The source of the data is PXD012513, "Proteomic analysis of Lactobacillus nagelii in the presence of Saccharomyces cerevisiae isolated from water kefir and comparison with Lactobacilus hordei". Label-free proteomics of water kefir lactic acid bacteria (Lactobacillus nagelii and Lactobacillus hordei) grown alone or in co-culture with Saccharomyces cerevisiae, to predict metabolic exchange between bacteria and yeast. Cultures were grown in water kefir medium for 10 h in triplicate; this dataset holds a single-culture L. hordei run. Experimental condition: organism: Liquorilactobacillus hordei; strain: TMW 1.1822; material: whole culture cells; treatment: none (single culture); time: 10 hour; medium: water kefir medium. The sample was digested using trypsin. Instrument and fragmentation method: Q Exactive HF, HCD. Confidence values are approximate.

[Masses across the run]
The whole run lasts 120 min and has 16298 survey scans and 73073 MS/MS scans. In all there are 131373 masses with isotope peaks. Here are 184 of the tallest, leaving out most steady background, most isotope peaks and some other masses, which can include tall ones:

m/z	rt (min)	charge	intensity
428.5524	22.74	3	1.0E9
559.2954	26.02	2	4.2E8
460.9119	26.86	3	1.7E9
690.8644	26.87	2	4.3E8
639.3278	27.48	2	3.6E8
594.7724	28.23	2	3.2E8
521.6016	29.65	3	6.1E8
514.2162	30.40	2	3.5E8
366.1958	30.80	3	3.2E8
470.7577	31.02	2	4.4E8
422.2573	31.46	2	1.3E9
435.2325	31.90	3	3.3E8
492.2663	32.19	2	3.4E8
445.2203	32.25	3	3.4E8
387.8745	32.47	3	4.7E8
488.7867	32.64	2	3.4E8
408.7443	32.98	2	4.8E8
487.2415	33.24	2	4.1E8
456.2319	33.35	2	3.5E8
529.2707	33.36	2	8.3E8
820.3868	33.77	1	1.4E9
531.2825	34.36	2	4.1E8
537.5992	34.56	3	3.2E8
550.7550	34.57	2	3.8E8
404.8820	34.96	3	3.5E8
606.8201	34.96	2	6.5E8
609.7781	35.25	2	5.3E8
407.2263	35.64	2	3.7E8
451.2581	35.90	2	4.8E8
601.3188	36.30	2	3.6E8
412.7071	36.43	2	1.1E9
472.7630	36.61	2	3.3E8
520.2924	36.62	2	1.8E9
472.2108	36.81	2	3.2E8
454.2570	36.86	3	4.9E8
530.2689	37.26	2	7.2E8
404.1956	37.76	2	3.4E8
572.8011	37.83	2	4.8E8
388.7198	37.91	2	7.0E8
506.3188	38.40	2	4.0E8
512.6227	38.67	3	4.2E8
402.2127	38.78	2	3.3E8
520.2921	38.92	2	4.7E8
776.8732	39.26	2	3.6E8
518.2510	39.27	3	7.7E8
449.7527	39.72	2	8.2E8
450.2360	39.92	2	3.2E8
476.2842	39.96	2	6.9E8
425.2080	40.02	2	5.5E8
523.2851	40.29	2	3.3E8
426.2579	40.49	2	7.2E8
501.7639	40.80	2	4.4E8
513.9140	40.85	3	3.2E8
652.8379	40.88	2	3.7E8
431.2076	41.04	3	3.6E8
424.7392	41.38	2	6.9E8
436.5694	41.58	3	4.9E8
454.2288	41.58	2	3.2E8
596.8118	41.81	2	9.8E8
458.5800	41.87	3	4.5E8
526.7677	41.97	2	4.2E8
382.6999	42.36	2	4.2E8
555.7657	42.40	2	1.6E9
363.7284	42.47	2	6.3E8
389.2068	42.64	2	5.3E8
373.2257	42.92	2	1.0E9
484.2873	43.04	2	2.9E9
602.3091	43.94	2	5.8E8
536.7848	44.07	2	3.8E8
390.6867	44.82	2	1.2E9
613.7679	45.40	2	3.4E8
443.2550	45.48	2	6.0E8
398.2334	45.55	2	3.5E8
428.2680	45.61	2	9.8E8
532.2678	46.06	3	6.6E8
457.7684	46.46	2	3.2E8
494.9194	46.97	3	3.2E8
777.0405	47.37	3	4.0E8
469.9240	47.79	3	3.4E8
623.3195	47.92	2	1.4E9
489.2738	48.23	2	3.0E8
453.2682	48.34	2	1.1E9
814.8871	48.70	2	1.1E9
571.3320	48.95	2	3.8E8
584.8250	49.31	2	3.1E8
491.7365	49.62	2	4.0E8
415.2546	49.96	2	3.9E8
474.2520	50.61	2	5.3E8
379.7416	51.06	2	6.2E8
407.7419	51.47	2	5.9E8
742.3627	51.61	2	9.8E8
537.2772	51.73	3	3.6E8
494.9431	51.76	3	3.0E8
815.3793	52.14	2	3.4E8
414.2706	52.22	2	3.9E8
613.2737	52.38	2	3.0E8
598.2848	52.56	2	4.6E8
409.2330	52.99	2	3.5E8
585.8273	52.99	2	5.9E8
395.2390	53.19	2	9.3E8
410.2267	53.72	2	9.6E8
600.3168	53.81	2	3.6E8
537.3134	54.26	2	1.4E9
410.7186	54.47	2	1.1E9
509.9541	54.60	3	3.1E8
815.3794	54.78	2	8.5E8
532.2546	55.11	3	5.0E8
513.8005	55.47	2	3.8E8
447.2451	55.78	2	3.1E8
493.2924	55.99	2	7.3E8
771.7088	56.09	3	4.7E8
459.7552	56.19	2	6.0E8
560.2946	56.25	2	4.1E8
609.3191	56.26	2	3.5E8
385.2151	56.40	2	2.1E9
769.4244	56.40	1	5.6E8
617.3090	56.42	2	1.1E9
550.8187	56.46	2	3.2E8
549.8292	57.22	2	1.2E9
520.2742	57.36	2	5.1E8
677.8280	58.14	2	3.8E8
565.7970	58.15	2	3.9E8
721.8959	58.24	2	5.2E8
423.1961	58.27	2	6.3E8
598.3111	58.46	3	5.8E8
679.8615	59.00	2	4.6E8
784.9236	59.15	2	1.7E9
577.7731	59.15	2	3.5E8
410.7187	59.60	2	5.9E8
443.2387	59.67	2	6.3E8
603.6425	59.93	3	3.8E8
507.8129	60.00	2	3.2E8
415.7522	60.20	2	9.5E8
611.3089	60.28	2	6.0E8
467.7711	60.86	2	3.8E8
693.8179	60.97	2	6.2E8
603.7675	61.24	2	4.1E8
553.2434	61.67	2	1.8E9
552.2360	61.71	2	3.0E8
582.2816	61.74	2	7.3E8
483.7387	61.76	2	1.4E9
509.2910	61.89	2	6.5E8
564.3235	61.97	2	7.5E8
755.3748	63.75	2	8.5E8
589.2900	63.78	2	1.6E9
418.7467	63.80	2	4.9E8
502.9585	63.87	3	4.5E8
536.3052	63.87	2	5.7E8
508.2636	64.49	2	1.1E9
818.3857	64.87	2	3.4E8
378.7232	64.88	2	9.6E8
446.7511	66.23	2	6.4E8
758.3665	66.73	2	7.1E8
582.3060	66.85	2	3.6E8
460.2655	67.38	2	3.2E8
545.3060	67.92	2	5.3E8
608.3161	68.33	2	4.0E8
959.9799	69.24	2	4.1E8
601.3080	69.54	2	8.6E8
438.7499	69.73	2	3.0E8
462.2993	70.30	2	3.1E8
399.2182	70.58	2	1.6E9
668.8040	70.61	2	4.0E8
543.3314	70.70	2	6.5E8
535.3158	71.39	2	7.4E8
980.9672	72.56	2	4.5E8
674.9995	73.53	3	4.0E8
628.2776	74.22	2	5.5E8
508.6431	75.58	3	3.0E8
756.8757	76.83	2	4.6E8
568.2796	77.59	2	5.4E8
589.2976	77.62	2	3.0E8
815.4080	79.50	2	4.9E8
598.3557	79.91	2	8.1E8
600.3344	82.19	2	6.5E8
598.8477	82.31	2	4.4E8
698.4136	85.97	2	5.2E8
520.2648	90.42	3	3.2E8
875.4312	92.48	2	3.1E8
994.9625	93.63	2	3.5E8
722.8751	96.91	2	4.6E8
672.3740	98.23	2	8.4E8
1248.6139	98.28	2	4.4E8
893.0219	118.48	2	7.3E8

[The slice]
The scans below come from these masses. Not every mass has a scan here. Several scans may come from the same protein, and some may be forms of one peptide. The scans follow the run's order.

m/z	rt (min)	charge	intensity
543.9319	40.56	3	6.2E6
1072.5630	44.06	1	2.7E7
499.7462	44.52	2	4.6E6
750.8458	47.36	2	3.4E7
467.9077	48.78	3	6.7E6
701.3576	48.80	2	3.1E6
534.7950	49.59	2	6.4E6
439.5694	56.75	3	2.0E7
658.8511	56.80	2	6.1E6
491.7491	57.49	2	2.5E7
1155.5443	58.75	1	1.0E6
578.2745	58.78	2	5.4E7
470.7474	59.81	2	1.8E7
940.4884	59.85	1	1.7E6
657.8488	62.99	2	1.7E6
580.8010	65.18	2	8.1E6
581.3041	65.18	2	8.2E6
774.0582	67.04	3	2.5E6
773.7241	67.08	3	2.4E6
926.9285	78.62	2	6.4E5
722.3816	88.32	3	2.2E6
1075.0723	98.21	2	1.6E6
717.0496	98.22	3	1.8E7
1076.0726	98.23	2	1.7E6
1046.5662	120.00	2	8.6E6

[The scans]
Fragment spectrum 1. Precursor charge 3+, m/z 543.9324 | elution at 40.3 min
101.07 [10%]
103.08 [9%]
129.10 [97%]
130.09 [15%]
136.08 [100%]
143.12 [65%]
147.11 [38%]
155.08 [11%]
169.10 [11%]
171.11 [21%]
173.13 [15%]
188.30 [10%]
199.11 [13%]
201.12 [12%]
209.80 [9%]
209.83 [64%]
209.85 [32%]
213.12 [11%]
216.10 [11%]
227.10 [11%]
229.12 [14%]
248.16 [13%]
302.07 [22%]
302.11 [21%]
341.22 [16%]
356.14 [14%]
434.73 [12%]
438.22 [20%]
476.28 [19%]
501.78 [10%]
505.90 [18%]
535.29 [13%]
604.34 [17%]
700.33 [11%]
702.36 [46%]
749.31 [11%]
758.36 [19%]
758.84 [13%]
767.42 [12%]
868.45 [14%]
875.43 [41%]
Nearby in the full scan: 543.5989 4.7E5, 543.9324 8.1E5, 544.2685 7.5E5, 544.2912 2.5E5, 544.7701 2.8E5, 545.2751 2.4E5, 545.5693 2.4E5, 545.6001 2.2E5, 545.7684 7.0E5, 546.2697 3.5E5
Candidates:
1. LPEEEYTYQNSKK isolated at M+1, probability 0.99
Source protein: Oligopeptidase F (BSQ49_03275, A0A3Q8C8Z4, Liquorilactobacillus hordei)
Ions assigned: 101.07 -> immonium Q; 129.10 -> y1-H2O; 130.09 -> y1-NH3; 136.08 -> immonium Y; 147.11 -> y1; 434.73 -> y7(2+); 476.28 -> y4; 505.90 -> y12(3+); 604.34 -> y5; 758.36 -> y12(2+); 767.42 -> y6; 868.45 -> y7

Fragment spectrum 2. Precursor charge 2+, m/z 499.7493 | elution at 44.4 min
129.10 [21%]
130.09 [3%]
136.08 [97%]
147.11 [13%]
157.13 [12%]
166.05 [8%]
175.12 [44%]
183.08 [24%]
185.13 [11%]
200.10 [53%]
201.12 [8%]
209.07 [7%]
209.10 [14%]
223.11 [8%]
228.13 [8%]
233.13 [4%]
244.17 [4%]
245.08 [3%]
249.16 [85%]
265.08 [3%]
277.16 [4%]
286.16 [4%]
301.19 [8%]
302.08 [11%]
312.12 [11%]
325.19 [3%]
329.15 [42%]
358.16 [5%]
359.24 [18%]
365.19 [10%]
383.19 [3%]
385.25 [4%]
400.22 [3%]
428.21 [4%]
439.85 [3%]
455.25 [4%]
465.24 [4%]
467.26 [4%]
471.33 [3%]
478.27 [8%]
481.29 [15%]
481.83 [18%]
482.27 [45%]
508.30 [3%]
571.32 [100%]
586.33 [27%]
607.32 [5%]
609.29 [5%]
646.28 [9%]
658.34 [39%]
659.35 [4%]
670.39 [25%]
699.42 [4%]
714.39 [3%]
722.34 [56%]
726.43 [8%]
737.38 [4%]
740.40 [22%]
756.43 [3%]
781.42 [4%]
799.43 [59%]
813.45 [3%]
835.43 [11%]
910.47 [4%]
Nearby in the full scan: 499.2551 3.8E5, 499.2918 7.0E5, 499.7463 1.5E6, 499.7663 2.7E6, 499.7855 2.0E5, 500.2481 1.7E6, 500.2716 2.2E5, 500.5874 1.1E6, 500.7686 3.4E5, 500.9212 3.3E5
Candidates:
1. YIDEIM[Oxidation]AK, probability 0.90
Source protein: Oligopeptidase F (BSQ49_03275, A0A3Q8C8Z4, Liquorilactobacillus hordei)
Ions assigned: 129.10 -> y1-H2O; 130.09 -> y1-NH3; 136.08 -> immonium Y; 147.11 -> y1; 201.12 -> y2-NH3; 249.16 -> a2; 277.16 -> b2; 301.19 -> y3-CH4SO; 358.16 -> internal IDE; 365.19 -> y3; 478.27 -> y4; 607.32 -> y5; 658.34 -> y6-CH4SO; 722.34 -> y6; 835.43 -> y7
Probably mixed in: AQEVPDAIR (2+), giving 175.12 -> y1; 200.10 -> b2; 329.15 -> b3; 359.24 -> y3; 428.21 -> b4; 571.32 -> y5; 670.39 -> y6; 799.43 -> y7

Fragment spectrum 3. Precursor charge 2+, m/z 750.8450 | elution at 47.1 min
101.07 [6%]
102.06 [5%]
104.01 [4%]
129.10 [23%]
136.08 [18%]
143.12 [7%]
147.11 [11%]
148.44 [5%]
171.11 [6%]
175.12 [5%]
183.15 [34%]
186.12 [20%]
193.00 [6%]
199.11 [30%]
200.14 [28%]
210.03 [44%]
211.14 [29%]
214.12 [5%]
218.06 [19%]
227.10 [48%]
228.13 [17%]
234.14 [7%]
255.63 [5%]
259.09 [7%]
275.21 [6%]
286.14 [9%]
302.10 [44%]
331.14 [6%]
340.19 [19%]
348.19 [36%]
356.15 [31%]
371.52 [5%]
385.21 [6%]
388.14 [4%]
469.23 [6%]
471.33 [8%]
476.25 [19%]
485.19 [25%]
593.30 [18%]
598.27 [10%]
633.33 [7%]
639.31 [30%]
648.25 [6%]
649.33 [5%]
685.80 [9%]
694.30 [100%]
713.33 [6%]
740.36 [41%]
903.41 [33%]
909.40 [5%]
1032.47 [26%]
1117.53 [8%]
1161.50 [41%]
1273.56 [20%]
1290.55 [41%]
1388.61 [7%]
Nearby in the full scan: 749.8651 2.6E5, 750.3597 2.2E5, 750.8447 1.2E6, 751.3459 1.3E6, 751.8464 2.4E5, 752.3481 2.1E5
Candidates:
1. LPEEEYTYQNSK, probability 0.99
Source protein: Oligopeptidase F (BSQ49_03275, A0A3Q8C8Z4, Liquorilactobacillus hordei)
Ions assigned: 101.07 -> immonium Q; 102.06 -> immonium E; 129.10 -> y1-H2O; 136.08 -> immonium Y; 147.11 -> y1; 183.15 -> a2; 199.11 -> internal PE-CO; 211.14 -> b2; 227.10 -> internal PE; 234.14 -> y2; 259.09 -> internal EE; 340.19 -> b3; 348.19 -> y3; 356.15 -> internal PEE; 388.14 -> internal EEE; 469.23 -> b4; 476.25 -> y4; 485.19 -> internal PEEE; 598.27 -> b5; 639.31 -> y5; 648.25 -> internal PEEEY; 685.80 -> y11-NH3(2+); 694.30 -> y11(2+); 740.36 -> y6; 903.41 -> y7; 1032.47 -> y8; 1161.50 -> y9; 1290.55 -> y10

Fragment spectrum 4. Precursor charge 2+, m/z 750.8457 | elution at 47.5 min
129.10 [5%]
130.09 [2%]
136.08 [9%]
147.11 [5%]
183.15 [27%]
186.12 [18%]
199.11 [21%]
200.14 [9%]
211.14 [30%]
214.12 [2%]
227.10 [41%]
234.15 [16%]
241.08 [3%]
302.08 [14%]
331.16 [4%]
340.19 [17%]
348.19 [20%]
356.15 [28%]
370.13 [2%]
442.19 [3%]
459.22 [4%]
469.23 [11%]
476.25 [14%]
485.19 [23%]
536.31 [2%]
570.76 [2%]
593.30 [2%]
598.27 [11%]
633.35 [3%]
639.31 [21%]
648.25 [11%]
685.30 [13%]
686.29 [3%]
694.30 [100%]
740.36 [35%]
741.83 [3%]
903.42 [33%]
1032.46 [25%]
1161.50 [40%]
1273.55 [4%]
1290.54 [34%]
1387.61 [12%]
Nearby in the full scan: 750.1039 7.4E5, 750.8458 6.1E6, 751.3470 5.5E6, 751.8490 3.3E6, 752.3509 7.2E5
The same precursor as scan 3 and at about the same time. Shared peaks include that scan's y4, y5, y6, y7, y8, y9, y10 and y11(2+).
Candidates:
1. LPEEEYTYQNSK, probability 0.99
Source protein: Oligopeptidase F (BSQ49_03275, A0A3Q8C8Z4, Liquorilactobacillus hordei)
Ions assigned: 129.10 -> y1-H2O; 130.09 -> y1-NH3; 136.08 -> immonium Y; 147.11 -> y1; 183.15 -> a2; 199.11 -> internal PE-CO; 211.14 -> b2; 227.10 -> internal PE; 234.15 -> y2; 331.16 -> y3-NH3; 340.19 -> b3; 348.19 -> y3; 356.15 -> internal PEE; 459.22 -> y4-NH3; 469.23 -> b4; 476.25 -> y4; 485.19 -> internal PEEE; 598.27 -> b5; 639.31 -> y5; 648.25 -> internal PEEEY; 685.30 -> y11-H2O(2+); 694.30 -> y11(2+); 740.36 -> y6; 741.83 -> parent-H2O(2+); 903.42 -> y7; 1032.46 -> y8; 1161.50 -> y9; 1290.54 -> y10; 1387.61 -> y11

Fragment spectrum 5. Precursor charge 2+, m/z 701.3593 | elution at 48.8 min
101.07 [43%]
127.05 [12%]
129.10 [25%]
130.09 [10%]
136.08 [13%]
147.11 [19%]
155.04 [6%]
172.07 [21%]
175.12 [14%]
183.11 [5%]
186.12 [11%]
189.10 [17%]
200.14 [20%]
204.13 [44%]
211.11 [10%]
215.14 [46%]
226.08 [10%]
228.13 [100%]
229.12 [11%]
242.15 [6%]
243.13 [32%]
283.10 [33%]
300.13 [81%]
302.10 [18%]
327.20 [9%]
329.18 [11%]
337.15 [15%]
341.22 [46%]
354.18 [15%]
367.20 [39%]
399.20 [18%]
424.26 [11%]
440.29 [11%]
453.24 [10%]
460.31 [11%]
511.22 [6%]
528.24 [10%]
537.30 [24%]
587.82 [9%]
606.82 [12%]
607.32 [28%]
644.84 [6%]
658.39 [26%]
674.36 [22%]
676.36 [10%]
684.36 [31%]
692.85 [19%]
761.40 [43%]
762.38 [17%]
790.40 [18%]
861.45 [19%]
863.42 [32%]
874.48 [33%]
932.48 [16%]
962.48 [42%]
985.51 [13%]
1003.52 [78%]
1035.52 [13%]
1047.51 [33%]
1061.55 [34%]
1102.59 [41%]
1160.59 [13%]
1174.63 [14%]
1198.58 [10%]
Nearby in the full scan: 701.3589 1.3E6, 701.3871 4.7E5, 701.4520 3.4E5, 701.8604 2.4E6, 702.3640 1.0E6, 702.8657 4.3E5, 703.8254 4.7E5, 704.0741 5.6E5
Candidates:
1. GNQVELSHGLYGK, probability 0.99
Source protein: Oligopeptidase F (BSQ49_03275, A0A3Q8C8Z4, Liquorilactobacillus hordei)
Ions assigned: 101.07 -> immonium Q; 129.10 -> y1-H2O; 130.09 -> y1-NH3; 136.08 -> immonium Y; 147.11 -> y1; 155.04 -> b2-NH3; 172.07 -> b2; 186.12 -> y2-H2O; 200.14 -> internal QV-CO; 204.13 -> y2; 211.11 -> internal VE-H2O; 228.13 -> internal QV; 229.12 -> internal VE; 283.10 -> b3-NH3; 300.13 -> b3; 367.20 -> y3; 399.20 -> b4; 511.22 -> b5-NH3; 528.24 -> b5; 537.30 -> y5; 606.82 -> y11-H2O(2+); 607.32 -> y11-NH3(2+); 674.36 -> y6; 692.85 -> parent-NH3(2+); 761.40 -> y7; 874.48 -> y8; 985.51 -> y9-H2O; 1003.52 -> y9; 1035.52 -> b10; 1102.59 -> y10; 1198.58 -> b11
Probably mixed in: EIIDAANNTGASVK (2+), giving 243.13 -> b2; 676.36 -> y7; 790.40 -> y8; 932.48 -> y10; 1047.51 -> y11; 1160.59 -> y12

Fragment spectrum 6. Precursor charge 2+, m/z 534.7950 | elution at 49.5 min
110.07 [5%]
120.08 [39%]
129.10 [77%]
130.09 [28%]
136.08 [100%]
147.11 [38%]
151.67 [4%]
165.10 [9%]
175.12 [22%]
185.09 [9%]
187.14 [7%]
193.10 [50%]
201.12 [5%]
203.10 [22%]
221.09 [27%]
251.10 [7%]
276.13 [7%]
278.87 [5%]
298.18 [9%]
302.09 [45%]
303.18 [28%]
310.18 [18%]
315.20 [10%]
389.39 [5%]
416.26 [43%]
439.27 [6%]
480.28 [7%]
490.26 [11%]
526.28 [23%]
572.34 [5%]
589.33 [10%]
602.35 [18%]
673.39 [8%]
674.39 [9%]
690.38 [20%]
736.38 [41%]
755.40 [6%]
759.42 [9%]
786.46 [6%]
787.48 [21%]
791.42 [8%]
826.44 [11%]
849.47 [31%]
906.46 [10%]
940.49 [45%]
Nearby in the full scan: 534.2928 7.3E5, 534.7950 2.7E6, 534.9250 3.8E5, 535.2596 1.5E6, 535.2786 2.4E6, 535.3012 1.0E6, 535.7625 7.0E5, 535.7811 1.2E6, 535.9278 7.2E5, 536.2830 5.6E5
Candidates:
1. KNAFQGLYK, probability 0.99
Source protein: Oligopeptidase F (BSQ49_03275, A0A3Q8C8Z4, Liquorilactobacillus hordei)
Ions assigned: 120.08 -> immonium F; 129.10 -> y1-H2O; 130.09 -> y1-NH3; 136.08 -> immonium Y; 147.11 -> y1; 310.18 -> y2; 480.28 -> y4; 526.28 -> parent-NH3(2+); 759.42 -> b7; 940.49 -> y8

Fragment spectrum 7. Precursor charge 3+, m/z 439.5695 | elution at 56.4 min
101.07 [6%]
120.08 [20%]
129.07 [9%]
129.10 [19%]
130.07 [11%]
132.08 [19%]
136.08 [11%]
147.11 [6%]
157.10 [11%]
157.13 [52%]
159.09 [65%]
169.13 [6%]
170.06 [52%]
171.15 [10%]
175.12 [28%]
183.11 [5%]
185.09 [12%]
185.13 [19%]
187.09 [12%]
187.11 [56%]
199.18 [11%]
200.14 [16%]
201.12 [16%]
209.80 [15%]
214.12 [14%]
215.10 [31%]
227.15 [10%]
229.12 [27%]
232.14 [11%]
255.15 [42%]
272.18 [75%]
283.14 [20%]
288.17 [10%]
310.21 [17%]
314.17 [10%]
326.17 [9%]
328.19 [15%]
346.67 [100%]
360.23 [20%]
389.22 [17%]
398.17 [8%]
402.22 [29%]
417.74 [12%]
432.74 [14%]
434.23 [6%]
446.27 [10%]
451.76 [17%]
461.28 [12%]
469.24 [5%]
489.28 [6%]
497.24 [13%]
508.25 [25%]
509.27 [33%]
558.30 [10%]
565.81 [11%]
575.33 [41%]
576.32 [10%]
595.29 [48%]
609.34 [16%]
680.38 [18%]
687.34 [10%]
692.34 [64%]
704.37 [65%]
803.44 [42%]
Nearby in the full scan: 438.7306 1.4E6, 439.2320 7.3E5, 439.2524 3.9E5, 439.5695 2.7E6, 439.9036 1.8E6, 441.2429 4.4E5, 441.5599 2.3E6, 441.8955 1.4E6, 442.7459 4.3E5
Candidates:
1. WIDVVENTGKR, probability 0.99
Source protein: Oligopeptidase F (BSQ49_03275, A0A3Q8C8Z4, Liquorilactobacillus hordei)
Ions assigned: 159.09 -> immonium W; 175.12 -> y1; 272.18 -> a2; 288.17 -> y5(2+); 314.17 -> internal DVV; 328.19 -> internal IDV; 360.23 -> y3; 402.22 -> y7(2+); 451.76 -> y8(2+); 461.28 -> y4; 509.27 -> y9(2+); 558.30 -> y5-NH3; 565.81 -> y10(2+); 575.33 -> y5; 687.34 -> y6-NH3; 704.37 -> y6; 803.44 -> y7

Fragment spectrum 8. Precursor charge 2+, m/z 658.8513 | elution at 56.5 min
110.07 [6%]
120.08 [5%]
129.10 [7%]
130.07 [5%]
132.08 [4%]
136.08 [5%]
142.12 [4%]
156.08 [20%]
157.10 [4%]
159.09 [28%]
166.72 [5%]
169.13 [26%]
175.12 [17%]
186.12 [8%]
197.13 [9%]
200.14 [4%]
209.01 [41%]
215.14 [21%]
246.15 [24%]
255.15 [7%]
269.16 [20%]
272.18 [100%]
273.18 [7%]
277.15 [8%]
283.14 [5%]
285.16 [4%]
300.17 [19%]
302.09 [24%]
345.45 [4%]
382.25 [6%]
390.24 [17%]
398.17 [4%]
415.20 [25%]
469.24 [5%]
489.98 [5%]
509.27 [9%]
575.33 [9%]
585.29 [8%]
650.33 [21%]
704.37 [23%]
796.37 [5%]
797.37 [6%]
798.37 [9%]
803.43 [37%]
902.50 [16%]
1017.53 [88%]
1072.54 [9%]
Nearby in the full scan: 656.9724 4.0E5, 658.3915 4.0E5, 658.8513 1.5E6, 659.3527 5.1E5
Same neutral mass as scan 7, at another charge and at about the same time. The peaks in common include scan 7's y1, y5, y6, y7 and y9(2+).
Candidates:
1. WIDVVENTGKR, probability 0.99
Source protein: Oligopeptidase F (BSQ49_03275, A0A3Q8C8Z4, Liquorilactobacillus hordei)
Ions assigned: 159.09 -> immonium W; 175.12 -> y1; 186.12 -> internal GK; 272.18 -> a2; 300.17 -> b2; 415.20 -> b3; 509.27 -> y9(2+); 575.33 -> y5; 650.33 -> parent-NH3(2+); 704.37 -> y6; 803.43 -> y7; 902.50 -> y8; 1017.53 -> y9

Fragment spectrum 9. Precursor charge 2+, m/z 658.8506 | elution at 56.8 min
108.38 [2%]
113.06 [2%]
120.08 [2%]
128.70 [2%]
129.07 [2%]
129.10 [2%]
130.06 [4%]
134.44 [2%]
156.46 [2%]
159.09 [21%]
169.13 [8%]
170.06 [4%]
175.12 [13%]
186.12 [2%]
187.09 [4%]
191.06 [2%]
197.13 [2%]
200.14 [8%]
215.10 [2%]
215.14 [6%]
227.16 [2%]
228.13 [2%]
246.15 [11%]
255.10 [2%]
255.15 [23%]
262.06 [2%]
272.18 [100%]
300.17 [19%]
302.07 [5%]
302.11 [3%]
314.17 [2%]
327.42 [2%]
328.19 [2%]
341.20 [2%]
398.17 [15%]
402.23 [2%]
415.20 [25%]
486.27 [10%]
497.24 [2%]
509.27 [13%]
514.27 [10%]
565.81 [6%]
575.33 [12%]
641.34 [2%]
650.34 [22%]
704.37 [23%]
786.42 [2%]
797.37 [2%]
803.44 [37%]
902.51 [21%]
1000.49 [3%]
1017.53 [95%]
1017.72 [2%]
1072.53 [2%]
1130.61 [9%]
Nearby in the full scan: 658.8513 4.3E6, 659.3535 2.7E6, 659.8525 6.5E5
Same neutral mass as scan 7, at another charge and at about the same time. Shared peaks include that scan's y1, y5, y6, y7, y9(2+) and y10(2+).
Candidates:
1. WIDVVENTGKR, probability 0.99
Source protein: Oligopeptidase F (BSQ49_03275, A0A3Q8C8Z4, Liquorilactobacillus hordei)
Ions assigned: 159.09 -> immonium W; 175.12 -> y1; 186.12 -> internal GK; 215.10 -> internal DV; 272.18 -> a2; 300.17 -> b2; 328.19 -> internal IDV; 415.20 -> b3; 486.27 -> a4; 509.27 -> y9(2+); 514.27 -> b4; 565.81 -> y10(2+); 575.33 -> y5; 650.34 -> parent-NH3(2+); 704.37 -> y6; 786.42 -> y7-NH3; 803.44 -> y7; 902.51 -> y8; 1017.53 -> y9; 1130.61 -> y10

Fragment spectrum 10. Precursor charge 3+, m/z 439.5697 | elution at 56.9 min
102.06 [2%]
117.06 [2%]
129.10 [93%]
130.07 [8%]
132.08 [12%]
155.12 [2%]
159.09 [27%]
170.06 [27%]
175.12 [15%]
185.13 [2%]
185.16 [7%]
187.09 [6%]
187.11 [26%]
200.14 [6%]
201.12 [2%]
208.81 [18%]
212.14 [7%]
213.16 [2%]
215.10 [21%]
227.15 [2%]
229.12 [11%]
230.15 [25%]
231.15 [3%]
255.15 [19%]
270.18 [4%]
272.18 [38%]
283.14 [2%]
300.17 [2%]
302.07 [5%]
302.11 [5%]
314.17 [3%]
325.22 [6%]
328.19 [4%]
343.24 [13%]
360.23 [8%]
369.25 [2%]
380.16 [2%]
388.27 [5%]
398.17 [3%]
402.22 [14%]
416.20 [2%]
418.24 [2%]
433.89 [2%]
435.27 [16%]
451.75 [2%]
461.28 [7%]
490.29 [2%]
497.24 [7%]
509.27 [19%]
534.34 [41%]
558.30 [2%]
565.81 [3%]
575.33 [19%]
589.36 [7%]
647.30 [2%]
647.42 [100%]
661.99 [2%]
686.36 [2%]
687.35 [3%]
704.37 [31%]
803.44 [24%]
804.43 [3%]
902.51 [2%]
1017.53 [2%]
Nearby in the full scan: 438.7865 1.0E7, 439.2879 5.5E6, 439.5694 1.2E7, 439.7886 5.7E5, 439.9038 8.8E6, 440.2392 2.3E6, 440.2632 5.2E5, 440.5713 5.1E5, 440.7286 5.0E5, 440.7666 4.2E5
The same precursor as scan 7 and at about the same time. Recurring here: scan 7's y4, y5, y6, y7, y7(2+), y8(2+), y9(2+) and y10(2+).
Candidates:
1. WIDVVENTGKR, probability 0.99
Source protein: Oligopeptidase F (BSQ49_03275, A0A3Q8C8Z4, Liquorilactobacillus hordei)
Ions assigned: 102.06 -> immonium E; 159.09 -> immonium W; 175.12 -> y1; 231.15 -> y4(2+); 272.18 -> a2; 300.17 -> b2; 314.17 -> internal DVV; 328.19 -> internal IDV; 360.23 -> y3; 402.22 -> y7(2+); 433.89 -> parent-NH3(3+); 451.75 -> y8(2+); 461.28 -> y4; 509.27 -> y9(2+); 558.30 -> y5-NH3; 565.81 -> y10(2+); 575.33 -> y5; 686.36 -> y6-H2O; 687.35 -> y6-NH3; 704.37 -> y6; 803.44 -> y7; 902.51 -> y8; 1017.53 -> y9

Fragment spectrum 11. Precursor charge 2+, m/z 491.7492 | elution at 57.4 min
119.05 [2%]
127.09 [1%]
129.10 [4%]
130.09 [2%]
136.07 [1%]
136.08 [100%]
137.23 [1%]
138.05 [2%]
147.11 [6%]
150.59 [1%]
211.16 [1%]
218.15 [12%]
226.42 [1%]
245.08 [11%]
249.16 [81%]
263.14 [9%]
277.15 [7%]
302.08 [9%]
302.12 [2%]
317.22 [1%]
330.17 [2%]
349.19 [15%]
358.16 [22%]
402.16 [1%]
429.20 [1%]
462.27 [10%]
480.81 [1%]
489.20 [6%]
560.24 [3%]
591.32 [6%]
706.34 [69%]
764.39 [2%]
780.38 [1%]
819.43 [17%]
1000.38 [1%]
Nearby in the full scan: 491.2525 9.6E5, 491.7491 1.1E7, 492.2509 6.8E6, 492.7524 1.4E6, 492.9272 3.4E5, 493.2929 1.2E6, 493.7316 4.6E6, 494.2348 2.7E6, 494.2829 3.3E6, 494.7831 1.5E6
Relative to scan 2, the neutral mass is about 16.00 Da lighter. Shared peaks include that scan's b2 and y1. Shifted by that mass: scan 2's y3 to 349.19, y4 to 462.27, y5 to 591.32, y6 to 706.34, y7 to 819.43.
Candidates:
1. YIDEIMAK, probability 0.99
Source protein: Oligopeptidase F (BSQ49_03275, A0A3Q8C8Z4, Liquorilactobacillus hordei)
Ions assigned: 129.10 -> y1-H2O; 130.09 -> y1-NH3; 136.08 -> immonium Y; 147.11 -> y1; 218.15 -> y2; 245.08 -> internal DE; 249.16 -> a2; 277.15 -> b2; 349.19 -> y3; 358.16 -> internal IDE; 462.27 -> y4; 489.20 -> internal DEIM; 591.32 -> y5; 706.34 -> y6; 819.43 -> y7

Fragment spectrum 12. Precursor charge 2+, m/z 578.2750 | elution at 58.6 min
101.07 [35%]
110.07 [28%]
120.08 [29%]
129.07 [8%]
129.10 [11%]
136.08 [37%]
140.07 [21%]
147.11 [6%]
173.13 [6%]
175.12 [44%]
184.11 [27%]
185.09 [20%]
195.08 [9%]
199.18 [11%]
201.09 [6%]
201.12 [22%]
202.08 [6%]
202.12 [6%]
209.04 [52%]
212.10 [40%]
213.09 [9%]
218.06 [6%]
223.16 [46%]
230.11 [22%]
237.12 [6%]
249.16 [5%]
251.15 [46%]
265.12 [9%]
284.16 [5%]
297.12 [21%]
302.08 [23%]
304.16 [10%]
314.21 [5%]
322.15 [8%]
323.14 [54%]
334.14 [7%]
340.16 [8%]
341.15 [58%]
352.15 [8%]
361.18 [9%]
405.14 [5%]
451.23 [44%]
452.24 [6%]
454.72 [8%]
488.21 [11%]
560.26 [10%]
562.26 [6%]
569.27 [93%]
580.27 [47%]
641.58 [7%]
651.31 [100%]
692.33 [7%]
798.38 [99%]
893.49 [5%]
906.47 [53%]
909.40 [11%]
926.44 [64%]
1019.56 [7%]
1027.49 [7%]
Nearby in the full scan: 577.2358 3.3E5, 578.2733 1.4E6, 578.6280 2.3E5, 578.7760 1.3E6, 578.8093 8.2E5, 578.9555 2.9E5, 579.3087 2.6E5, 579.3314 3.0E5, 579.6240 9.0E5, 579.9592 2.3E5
Candidates:
1. QTQFAEFER, probability 0.99
Source protein: Oligopeptidase F (BSQ49_03275, A0A3Q8C8Z4, Liquorilactobacillus hordei)
Ions assigned: 101.07 -> a1; 120.08 -> immonium F; 175.12 -> y1; 202.12 -> a2; 212.10 -> b2-H2O; 213.09 -> b2-NH3; 230.11 -> b2; 304.16 -> y2; 340.16 -> b3-H2O; 341.15 -> b3-NH3; 451.23 -> y3; 454.72 -> y7-H2O(2+); 488.21 -> b4-NH3; 562.26 -> y4-H2O; 569.27 -> parent-H2O(2+); 580.27 -> y4; 651.31 -> y5; 798.38 -> y6; 909.40 -> y7-NH3; 926.44 -> y7; 1027.49 -> y8

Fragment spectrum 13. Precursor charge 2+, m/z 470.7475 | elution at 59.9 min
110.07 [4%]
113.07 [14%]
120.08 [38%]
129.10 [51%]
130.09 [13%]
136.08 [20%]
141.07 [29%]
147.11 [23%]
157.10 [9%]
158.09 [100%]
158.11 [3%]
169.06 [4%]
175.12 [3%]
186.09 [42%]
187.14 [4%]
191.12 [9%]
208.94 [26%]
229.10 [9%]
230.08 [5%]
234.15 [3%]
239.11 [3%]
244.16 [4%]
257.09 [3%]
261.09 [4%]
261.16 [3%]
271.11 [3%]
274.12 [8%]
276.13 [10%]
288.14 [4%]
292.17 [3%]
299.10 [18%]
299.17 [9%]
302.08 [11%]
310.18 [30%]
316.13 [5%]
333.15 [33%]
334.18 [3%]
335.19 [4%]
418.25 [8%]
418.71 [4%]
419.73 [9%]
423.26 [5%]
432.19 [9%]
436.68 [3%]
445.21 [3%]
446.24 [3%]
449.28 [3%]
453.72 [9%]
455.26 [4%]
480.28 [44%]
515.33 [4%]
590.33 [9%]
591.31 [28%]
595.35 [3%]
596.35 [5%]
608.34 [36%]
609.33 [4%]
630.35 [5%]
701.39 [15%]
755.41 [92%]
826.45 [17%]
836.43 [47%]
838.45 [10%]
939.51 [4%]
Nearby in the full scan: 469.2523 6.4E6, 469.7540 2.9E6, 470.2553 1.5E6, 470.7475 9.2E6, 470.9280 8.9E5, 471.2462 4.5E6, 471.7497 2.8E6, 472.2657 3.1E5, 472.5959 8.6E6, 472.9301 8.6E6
Against scan 6, this peptide measures about 128.09 Da lighter. Shared peaks include that scan's y1, y2 and y4.
Candidates:
1. NAFQGLYK, probability 0.99
Source protein: Oligopeptidase F (BSQ49_03275, A0A3Q8C8Z4, Liquorilactobacillus hordei)
Ions assigned: 120.08 -> immonium F; 129.10 -> y1-H2O; 130.09 -> y1-NH3; 136.08 -> immonium Y; 147.11 -> y1; 158.09 -> a2; 169.06 -> b2-NH3; 186.09 -> b2; 276.13 -> internal FQ; 292.17 -> y2-H2O; 299.17 -> internal QGL; 310.18 -> y2; 316.13 -> b3-NH3; 333.15 -> b3; 334.18 -> internal GLY; 423.26 -> y3; 446.24 -> internal FQGL; 480.28 -> y4; 591.31 -> y5-NH3; 608.34 -> y5; 755.41 -> y6; 826.45 -> y7
Probably mixed in: GVTTITHADNILR (3+), giving 157.10 -> b2; 175.12 -> y1; 515.33 -> y4; 630.35 -> y5; 701.39 -> y6; 838.45 -> y7; 939.51 -> y8

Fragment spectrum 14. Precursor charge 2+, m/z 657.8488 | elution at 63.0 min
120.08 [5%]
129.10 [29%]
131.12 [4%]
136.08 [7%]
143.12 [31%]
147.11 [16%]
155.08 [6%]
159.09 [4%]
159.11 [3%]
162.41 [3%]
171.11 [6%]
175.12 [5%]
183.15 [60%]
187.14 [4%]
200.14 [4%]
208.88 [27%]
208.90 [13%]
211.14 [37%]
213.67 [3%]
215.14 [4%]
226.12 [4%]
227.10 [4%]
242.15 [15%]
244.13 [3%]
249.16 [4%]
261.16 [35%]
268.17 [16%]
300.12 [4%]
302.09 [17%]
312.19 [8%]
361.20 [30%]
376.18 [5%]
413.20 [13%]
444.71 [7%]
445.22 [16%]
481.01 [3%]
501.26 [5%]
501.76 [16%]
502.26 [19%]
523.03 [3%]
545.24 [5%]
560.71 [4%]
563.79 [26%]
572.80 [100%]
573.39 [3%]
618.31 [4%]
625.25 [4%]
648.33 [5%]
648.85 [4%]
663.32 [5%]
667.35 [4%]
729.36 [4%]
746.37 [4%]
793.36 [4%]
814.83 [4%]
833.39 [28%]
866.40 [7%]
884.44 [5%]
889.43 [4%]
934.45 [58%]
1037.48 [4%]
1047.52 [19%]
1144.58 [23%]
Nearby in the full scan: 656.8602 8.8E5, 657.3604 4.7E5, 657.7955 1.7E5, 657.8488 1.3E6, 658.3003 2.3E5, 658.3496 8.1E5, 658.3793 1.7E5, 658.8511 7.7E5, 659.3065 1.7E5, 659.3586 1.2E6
Candidates:
1. GLPLTSQELN[Deamidated]NK, probability 0.95
Source protein: Oligopeptidase F (BSQ49_03275, A0A3Q8C8Z4, Liquorilactobacillus hordei)
Ions assigned: 129.10 -> y1-H2O; 143.12 -> a2; 147.11 -> y1; 171.11 -> b2; 183.15 -> internal LP-CO; 187.14 -> internal LT-CO; 211.14 -> internal LP; 215.14 -> internal LT; 244.13 -> y2-NH3; 261.16 -> y2; 268.17 -> b3; 312.19 -> internal PLT; 376.18 -> y3; 563.79 -> y10-H2O(2+); 572.80 -> y10(2+); 618.31 -> y5; 648.85 -> parent-H2O(2+); 746.37 -> y6; 833.39 -> y7; 934.45 -> y8; 1047.52 -> y9; 1144.58 -> y10

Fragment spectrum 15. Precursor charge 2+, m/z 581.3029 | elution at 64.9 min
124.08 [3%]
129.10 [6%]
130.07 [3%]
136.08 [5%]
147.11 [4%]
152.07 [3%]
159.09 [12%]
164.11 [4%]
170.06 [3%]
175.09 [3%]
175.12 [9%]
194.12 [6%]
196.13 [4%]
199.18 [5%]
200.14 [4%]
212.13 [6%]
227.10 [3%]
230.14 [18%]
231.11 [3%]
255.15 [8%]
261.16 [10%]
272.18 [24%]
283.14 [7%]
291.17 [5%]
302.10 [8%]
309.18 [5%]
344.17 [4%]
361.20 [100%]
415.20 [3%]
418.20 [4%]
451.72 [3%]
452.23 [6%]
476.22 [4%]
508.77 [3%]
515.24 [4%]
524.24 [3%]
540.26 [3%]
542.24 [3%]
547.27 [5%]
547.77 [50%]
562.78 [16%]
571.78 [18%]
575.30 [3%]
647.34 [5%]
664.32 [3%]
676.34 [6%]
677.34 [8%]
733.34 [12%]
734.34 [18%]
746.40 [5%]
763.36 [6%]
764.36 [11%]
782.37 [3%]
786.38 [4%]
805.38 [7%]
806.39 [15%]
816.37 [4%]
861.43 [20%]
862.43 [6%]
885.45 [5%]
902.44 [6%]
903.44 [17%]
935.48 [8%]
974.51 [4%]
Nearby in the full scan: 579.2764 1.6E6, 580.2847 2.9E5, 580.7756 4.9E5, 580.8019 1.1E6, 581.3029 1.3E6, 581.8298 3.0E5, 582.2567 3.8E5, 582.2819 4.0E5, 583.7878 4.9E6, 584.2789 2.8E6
Candidates:
1. WIDVVENTGK isolated at M+1, probability 0.85
2. another sequence or form, probability 0.15
Source protein: Oligopeptidase F (BSQ49_03275, A0A3Q8C8Z4, Liquorilactobacillus hordei)
Ions assigned: 129.10 -> y1-H2O; 147.11 -> y1; 159.09 -> immonium W; 272.18 -> a2; 415.20 -> b3; 647.34 -> y6; 746.40 -> y7; 861.43 -> y8; 974.51 -> y9

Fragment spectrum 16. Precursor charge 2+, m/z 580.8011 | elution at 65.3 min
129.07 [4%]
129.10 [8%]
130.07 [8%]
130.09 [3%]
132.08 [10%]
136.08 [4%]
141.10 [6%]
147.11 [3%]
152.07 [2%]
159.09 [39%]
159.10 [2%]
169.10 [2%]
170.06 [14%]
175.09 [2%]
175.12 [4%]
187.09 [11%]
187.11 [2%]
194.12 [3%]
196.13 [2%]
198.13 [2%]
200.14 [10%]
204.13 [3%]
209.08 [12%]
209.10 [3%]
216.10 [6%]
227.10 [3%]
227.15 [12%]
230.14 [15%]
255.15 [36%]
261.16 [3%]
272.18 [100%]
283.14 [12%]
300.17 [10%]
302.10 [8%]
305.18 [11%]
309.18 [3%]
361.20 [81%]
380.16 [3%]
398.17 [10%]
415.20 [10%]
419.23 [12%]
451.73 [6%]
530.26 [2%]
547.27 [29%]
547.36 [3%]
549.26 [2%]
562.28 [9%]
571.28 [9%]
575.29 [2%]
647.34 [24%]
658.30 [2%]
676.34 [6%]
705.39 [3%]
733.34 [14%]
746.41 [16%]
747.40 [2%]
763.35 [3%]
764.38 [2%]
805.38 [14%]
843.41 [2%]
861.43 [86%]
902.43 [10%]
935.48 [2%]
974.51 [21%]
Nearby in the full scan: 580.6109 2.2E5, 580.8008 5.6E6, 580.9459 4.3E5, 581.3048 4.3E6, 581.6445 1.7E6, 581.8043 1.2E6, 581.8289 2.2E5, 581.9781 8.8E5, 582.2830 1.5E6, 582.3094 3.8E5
Against scan 9, this peptide measures about 156.10 Da lighter. Recurring here: that scan's b2 and b3. Moved by the same mass: scan 9's y5 to 419.23 (y4 here), y7 to 647.34 (y6 here), y8 to 746.41 (y7 here), y9 to 861.43 (y8 here), y10 to 974.51 (y9 here).
Candidates:
1. WIDVVENTGK, probability 0.99
Source protein: Oligopeptidase F (BSQ49_03275, A0A3Q8C8Z4, Liquorilactobacillus hordei)
Ions assigned: 129.10 -> y1-H2O; 130.09 -> y1-NH3; 147.11 -> y1; 159.09 -> immonium W; 187.11 -> y2-NH3; 204.13 -> y2; 216.10 -> internal NT; 272.18 -> a2; 300.17 -> b2; 305.18 -> y3; 415.20 -> b3; 419.23 -> y4; 530.26 -> y5-H2O; 647.34 -> y6; 746.41 -> y7; 861.43 -> y8; 974.51 -> y9

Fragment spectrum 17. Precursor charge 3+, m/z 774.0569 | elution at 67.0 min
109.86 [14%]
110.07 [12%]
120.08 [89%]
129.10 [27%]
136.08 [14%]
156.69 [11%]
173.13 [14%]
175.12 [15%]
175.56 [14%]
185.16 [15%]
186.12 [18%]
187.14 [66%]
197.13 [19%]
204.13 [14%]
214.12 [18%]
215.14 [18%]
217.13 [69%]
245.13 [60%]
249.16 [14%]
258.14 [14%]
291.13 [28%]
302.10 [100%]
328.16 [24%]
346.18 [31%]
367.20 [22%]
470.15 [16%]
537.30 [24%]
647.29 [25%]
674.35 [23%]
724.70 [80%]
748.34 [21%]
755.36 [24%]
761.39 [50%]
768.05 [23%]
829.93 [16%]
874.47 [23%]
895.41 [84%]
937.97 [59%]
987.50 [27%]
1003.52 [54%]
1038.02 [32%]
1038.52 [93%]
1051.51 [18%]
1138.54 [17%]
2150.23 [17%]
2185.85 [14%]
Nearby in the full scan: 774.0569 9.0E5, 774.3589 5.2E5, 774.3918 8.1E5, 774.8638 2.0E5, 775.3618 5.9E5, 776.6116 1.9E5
Candidates:
1. FPTVTDEKGNQVELSHGLYGK isolated at M+1, probability 0.99
Source protein: Oligopeptidase F (BSQ49_03275, A0A3Q8C8Z4, Liquorilactobacillus hordei)
Ions assigned: 110.07 -> immonium H; 120.08 -> immonium F; 129.10 -> y1-H2O; 136.08 -> immonium Y; 186.12 -> y2-H2O; 204.13 -> y2; 217.13 -> a2; 245.13 -> b2; 258.14 -> internal EK; 328.16 -> b3-H2O; 346.18 -> b3; 367.20 -> y3; 537.30 -> y5; 674.35 -> y6; 724.70 -> y20(3+); 761.39 -> y7; 768.05 -> parent-NH3(3+); 829.93 -> y15(2+); 874.47 -> y8; 937.97 -> y17(2+); 987.50 -> y18(2+); 1003.52 -> y9; 1038.02 -> y19(2+); 1038.52 -> y19(2+)+i

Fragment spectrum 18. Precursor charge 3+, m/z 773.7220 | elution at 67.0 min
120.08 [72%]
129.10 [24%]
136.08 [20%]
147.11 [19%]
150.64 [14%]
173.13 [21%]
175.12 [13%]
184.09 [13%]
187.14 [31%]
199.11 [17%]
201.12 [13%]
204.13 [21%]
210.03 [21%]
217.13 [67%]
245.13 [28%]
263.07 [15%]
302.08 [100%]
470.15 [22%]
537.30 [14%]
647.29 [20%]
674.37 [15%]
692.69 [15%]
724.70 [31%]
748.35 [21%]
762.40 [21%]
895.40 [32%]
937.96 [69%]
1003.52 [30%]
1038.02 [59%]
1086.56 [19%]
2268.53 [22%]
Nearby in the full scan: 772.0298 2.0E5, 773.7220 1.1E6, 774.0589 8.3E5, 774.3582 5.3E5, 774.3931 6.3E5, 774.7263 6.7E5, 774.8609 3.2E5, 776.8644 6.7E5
Against scan 5, this peptide measures about 917.44 Da heavier. Recurring here: that scan's y1, y2, y5, y6 and y9.
Candidates:
1. FPTVTDEKGNQVELSHGLYGK, probability 0.90
Source protein: Oligopeptidase F (BSQ49_03275, A0A3Q8C8Z4, Liquorilactobacillus hordei)
Ions assigned: 120.08 -> immonium F; 129.10 -> y1-H2O; 136.08 -> immonium Y; 147.11 -> y1; 173.13 -> internal TV-CO; 199.11 -> internal PT; 201.12 -> internal TV; 204.13 -> y2; 217.13 -> a2; 245.13 -> b2; 537.30 -> y5; 674.37 -> y6; 724.70 -> y20(3+); 937.96 -> y17(2+); 1003.52 -> y9; 1038.02 -> y19(2+); 1086.56 -> y20(2+)

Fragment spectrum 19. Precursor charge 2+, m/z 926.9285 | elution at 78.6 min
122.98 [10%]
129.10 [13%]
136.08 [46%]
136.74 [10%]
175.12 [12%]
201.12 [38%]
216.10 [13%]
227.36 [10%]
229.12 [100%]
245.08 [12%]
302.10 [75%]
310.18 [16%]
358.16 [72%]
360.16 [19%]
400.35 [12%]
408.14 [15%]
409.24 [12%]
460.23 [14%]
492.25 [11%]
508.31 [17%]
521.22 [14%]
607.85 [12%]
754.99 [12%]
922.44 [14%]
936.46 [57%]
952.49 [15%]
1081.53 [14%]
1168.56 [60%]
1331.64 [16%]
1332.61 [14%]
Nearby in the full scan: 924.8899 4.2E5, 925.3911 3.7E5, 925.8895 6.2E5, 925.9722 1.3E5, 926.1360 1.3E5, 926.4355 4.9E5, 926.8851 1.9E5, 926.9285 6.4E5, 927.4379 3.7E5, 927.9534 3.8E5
Candidates:
1. LDEYYSEDSELVVYK isolated at M+1, probability 0.99
Source protein: Oligopeptidase F (BSQ49_03275, A0A3Q8C8Z4, Liquorilactobacillus hordei)
Ions assigned: 129.10 -> y1-H2O; 136.08 -> immonium Y; 201.12 -> a2; 229.12 -> b2; 245.08 -> internal DE; 310.18 -> y2; 358.16 -> b3; 408.14 -> internal DEY; 409.24 -> y3; 508.31 -> y4; 521.22 -> b4; 952.49 -> y8; 1081.53 -> y9; 1168.56 -> y10; 1331.64 -> y11

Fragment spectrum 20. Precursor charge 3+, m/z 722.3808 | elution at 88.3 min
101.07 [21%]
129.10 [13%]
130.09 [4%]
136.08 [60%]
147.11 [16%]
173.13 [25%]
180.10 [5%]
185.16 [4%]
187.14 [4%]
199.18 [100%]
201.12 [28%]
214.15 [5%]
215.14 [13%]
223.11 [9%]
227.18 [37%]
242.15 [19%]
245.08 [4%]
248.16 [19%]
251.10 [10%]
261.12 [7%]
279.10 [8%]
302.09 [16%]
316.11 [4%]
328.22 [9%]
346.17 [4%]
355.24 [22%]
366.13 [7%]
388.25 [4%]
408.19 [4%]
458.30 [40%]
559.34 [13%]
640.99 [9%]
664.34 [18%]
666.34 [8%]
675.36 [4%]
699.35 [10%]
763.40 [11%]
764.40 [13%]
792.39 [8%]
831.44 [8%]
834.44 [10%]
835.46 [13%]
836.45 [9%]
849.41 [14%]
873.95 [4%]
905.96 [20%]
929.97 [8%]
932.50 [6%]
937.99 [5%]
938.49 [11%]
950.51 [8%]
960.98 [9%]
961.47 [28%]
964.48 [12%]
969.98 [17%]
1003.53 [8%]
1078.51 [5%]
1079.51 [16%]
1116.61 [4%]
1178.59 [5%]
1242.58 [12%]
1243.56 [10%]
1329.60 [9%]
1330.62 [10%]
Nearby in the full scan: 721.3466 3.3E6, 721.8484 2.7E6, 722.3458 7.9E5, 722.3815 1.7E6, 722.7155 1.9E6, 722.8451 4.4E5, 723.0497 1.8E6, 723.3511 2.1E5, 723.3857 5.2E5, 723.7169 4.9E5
Candidates:
1. LLQLNSVHM[Oxidation]YDLYTPITK, probability 0.99
Source protein: Oligopeptidase F (BSQ49_03275, A0A3Q8C8Z4, Liquorilactobacillus hordei)
Ions assigned: 101.07 -> immonium Q; 129.10 -> y1-H2O; 130.09 -> y1-NH3; 136.08 -> immonium Y; 147.11 -> y1; 187.14 -> internal IT-CO; 199.18 -> a2; 214.15 -> internal LQ-CO; 215.14 -> internal IT; 227.18 -> b2; 242.15 -> internal LQ; 248.16 -> y2; 251.10 -> internal YD-CO; 279.10 -> internal YD; 355.24 -> b3; 458.30 -> y4; 559.34 -> y5; 699.35 -> y11(2+); 792.39 -> y13(2+); 849.41 -> y14(2+); 873.95 -> y15-CH4SO(2+); 905.96 -> y15(2+); 932.50 -> y8-H2O; 937.99 -> y16-CH4SO(2+); 950.51 -> y8; 960.98 -> y16-H2O(2+); 961.47 -> y16-NH3(2+); 969.98 -> y16(2+)
Probably mixed in: ISYDEAVEM[Oxidation]LQK (2+), giving 201.12 -> b2; 388.25 -> y3; 763.40 -> y6; 834.44 -> y7; 1078.51 -> y9

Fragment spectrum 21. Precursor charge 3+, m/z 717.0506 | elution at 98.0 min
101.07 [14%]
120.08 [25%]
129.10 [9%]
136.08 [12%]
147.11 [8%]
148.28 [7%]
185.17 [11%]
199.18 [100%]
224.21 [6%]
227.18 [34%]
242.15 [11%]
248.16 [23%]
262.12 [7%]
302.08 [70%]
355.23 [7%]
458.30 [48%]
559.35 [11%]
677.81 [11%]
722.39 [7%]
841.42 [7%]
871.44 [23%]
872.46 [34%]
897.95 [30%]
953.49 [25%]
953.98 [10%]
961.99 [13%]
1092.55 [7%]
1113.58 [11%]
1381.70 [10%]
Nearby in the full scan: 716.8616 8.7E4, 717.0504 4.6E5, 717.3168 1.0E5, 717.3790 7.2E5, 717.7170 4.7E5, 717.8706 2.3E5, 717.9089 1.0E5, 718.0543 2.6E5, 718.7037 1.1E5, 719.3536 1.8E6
Against scan 20, this peptide measures about 15.99 Da lighter. The peaks in common include scan 20's b2, b3, y1, y2, y4 and y5. Moved by the same mass, divided by the ion's charge: scan 20's y14(2+) to 841.42, y15(2+) to 897.95, y16(2+) to 961.99.
Candidates:
1. LLQLNSVHMYDLYTPITK, probability 0.99
Source protein: Oligopeptidase F (BSQ49_03275, A0A3Q8C8Z4, Liquorilactobacillus hordei)
Ions assigned: 101.07 -> immonium Q; 129.10 -> y1-H2O; 136.08 -> immonium Y; 147.11 -> y1; 199.18 -> a2; 227.18 -> b2; 242.15 -> internal LQ; 248.16 -> y2; 355.23 -> b3; 458.30 -> y4; 559.35 -> y5; 841.42 -> y14(2+); 897.95 -> y15(2+); 961.99 -> y16(2+); 1113.58 -> y9

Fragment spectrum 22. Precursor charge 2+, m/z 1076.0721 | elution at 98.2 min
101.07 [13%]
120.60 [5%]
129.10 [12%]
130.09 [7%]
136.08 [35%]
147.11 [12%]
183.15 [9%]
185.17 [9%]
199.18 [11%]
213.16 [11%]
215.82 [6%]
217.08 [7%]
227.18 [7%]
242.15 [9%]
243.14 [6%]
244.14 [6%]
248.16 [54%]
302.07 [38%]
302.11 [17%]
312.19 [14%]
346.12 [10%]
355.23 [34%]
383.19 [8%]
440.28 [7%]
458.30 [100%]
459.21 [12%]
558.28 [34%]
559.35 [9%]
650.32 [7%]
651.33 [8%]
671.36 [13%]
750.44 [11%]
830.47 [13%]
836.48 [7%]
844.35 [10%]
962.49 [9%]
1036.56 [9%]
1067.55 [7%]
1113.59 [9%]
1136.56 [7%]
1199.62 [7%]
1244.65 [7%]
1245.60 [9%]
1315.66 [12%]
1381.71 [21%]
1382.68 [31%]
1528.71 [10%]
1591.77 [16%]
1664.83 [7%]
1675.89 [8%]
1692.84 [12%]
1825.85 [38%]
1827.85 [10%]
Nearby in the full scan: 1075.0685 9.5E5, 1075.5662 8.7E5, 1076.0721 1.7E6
Candidates:
1. LLQLNSVHMYDLYTPITK isolated at M+2, probability 0.98
Source protein: Oligopeptidase F (BSQ49_03275, A0A3Q8C8Z4, Liquorilactobacillus hordei)
Ions assigned: 101.07 -> immonium Q; 129.10 -> y1-H2O; 130.09 -> y1-NH3; 136.08 -> immonium Y; 147.11 -> y1; 199.18 -> a2; 227.18 -> b2; 242.15 -> internal LQ; 248.16 -> y2; 312.19 -> internal TPI; 355.23 -> b3; 440.28 -> y4-H2O; 458.30 -> y4; 750.44 -> b7-H2O; 1036.56 -> b9; 1113.59 -> y9; 1199.62 -> b10

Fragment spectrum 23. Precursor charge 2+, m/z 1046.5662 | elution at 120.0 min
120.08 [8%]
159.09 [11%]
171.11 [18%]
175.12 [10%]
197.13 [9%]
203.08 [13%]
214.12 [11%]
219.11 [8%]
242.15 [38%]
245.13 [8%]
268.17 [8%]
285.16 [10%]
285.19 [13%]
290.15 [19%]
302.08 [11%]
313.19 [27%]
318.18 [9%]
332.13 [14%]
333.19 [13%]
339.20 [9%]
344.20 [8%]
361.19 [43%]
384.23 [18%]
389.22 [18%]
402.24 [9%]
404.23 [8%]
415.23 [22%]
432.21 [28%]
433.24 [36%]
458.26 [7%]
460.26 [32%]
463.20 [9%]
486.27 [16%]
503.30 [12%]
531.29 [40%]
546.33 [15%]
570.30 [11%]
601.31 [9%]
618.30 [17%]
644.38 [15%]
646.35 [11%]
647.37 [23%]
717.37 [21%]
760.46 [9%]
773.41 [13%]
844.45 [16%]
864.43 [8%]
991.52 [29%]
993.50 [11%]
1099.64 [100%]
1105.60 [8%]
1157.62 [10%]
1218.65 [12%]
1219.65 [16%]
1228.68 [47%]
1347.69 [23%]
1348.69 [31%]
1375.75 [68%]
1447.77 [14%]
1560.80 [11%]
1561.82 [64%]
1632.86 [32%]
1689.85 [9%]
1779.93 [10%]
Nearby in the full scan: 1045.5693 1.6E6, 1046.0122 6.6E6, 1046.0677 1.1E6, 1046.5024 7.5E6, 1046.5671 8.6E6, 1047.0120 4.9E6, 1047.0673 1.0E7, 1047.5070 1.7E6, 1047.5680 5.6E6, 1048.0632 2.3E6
Candidates:
1. VAAAFAWFEPELLTLGQTK, probability 0.90
Source protein: Oligopeptidase F (BSQ49_03275, A0A3Q8C8Z4, Liquorilactobacillus hordei)
Ions assigned: 120.08 -> immonium F; 159.09 -> immonium W; 171.11 -> b2; 214.12 -> internal AAA; 219.11 -> internal AF; 242.15 -> b3; 285.19 -> a4; 290.15 -> internal AAF; 313.19 -> b4; 361.19 -> internal AAAF; 415.23 -> y4-H2O; 433.24 -> y4; 460.26 -> b5; 463.20 -> internal WFE; 503.30 -> a6; 531.29 -> b6; 546.33 -> y5; 647.37 -> y6; 717.37 -> b7; 760.46 -> y7; 864.43 -> b8; 1099.64 -> y10; 1228.68 -> y11; 1375.75 -> y12; 1561.82 -> y13; 1632.86 -> y14; 1779.93 -> y15

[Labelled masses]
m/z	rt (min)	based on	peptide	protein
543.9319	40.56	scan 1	LPEEEYTYQNSKK isolated at M+1	Oligopeptidase F (A0A3Q8C8Z4)
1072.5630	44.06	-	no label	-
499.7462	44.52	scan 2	YIDEIM[Oxidation]AK	Oligopeptidase F (A0A3Q8C8Z4)
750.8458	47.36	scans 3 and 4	LPEEEYTYQNSK	Oligopeptidase F (A0A3Q8C8Z4)
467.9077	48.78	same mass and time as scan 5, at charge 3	GNQVELSHGLYGK	Oligopeptidase F (A0A3Q8C8Z4)
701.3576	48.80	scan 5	GNQVELSHGLYGK	Oligopeptidase F (A0A3Q8C8Z4)
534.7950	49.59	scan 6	KNAFQGLYK	Oligopeptidase F (A0A3Q8C8Z4)
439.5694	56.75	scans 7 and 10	WIDVVENTGKR	Oligopeptidase F (A0A3Q8C8Z4)
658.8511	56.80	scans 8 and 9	WIDVVENTGKR	Oligopeptidase F (A0A3Q8C8Z4)
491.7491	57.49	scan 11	YIDEIMAK	Oligopeptidase F (A0A3Q8C8Z4)
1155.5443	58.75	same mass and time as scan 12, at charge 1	QTQFAEFER	Oligopeptidase F (A0A3Q8C8Z4)
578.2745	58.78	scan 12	QTQFAEFER	Oligopeptidase F (A0A3Q8C8Z4)
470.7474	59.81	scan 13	NAFQGLYK	Oligopeptidase F (A0A3Q8C8Z4)
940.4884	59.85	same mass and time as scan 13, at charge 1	NAFQGLYK	Oligopeptidase F (A0A3Q8C8Z4)
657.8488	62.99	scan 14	GLPLTSQELN[Deamidated]NK	Oligopeptidase F (A0A3Q8C8Z4)
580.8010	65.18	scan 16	WIDVVENTGK	Oligopeptidase F (A0A3Q8C8Z4)
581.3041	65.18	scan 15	WIDVVENTGK isolated at M+1	Oligopeptidase F (A0A3Q8C8Z4)
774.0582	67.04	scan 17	FPTVTDEKGNQVELSHGLYGK isolated at M+1	Oligopeptidase F (A0A3Q8C8Z4)
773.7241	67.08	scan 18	FPTVTDEKGNQVELSHGLYGK	Oligopeptidase F (A0A3Q8C8Z4)
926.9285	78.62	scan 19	LDEYYSEDSELVVYK isolated at M+1	Oligopeptidase F (A0A3Q8C8Z4)
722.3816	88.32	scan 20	LLQLNSVHM[Oxidation]YDLYTPITK	Oligopeptidase F (A0A3Q8C8Z4)
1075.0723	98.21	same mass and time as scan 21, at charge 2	LLQLNSVHMYDLYTPITK	Oligopeptidase F (A0A3Q8C8Z4)
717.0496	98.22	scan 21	LLQLNSVHMYDLYTPITK	Oligopeptidase F (A0A3Q8C8Z4)
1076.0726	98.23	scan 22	LLQLNSVHMYDLYTPITK isolated at M+2	Oligopeptidase F (A0A3Q8C8Z4)
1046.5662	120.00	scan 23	VAAAFAWFEPELLTLGQTK	Oligopeptidase F (A0A3Q8C8Z4)

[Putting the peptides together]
- Scans 1, 2, 3, 4, 5, 6, 7, 8, 9, 10, 11, 12, 13, 14, 15, 16, 17, 18, 19, 20, 21, 22 and 23: 14 peptides of Oligopeptidase F (BSQ49_03275, A0A3Q8C8Z4, Liquorilactobacillus hordei). These scans cover residues 108-141, 143-150, 187-207, 218-226, 297-327, 352-362, 463-471 and 480-491 of its 603 residues.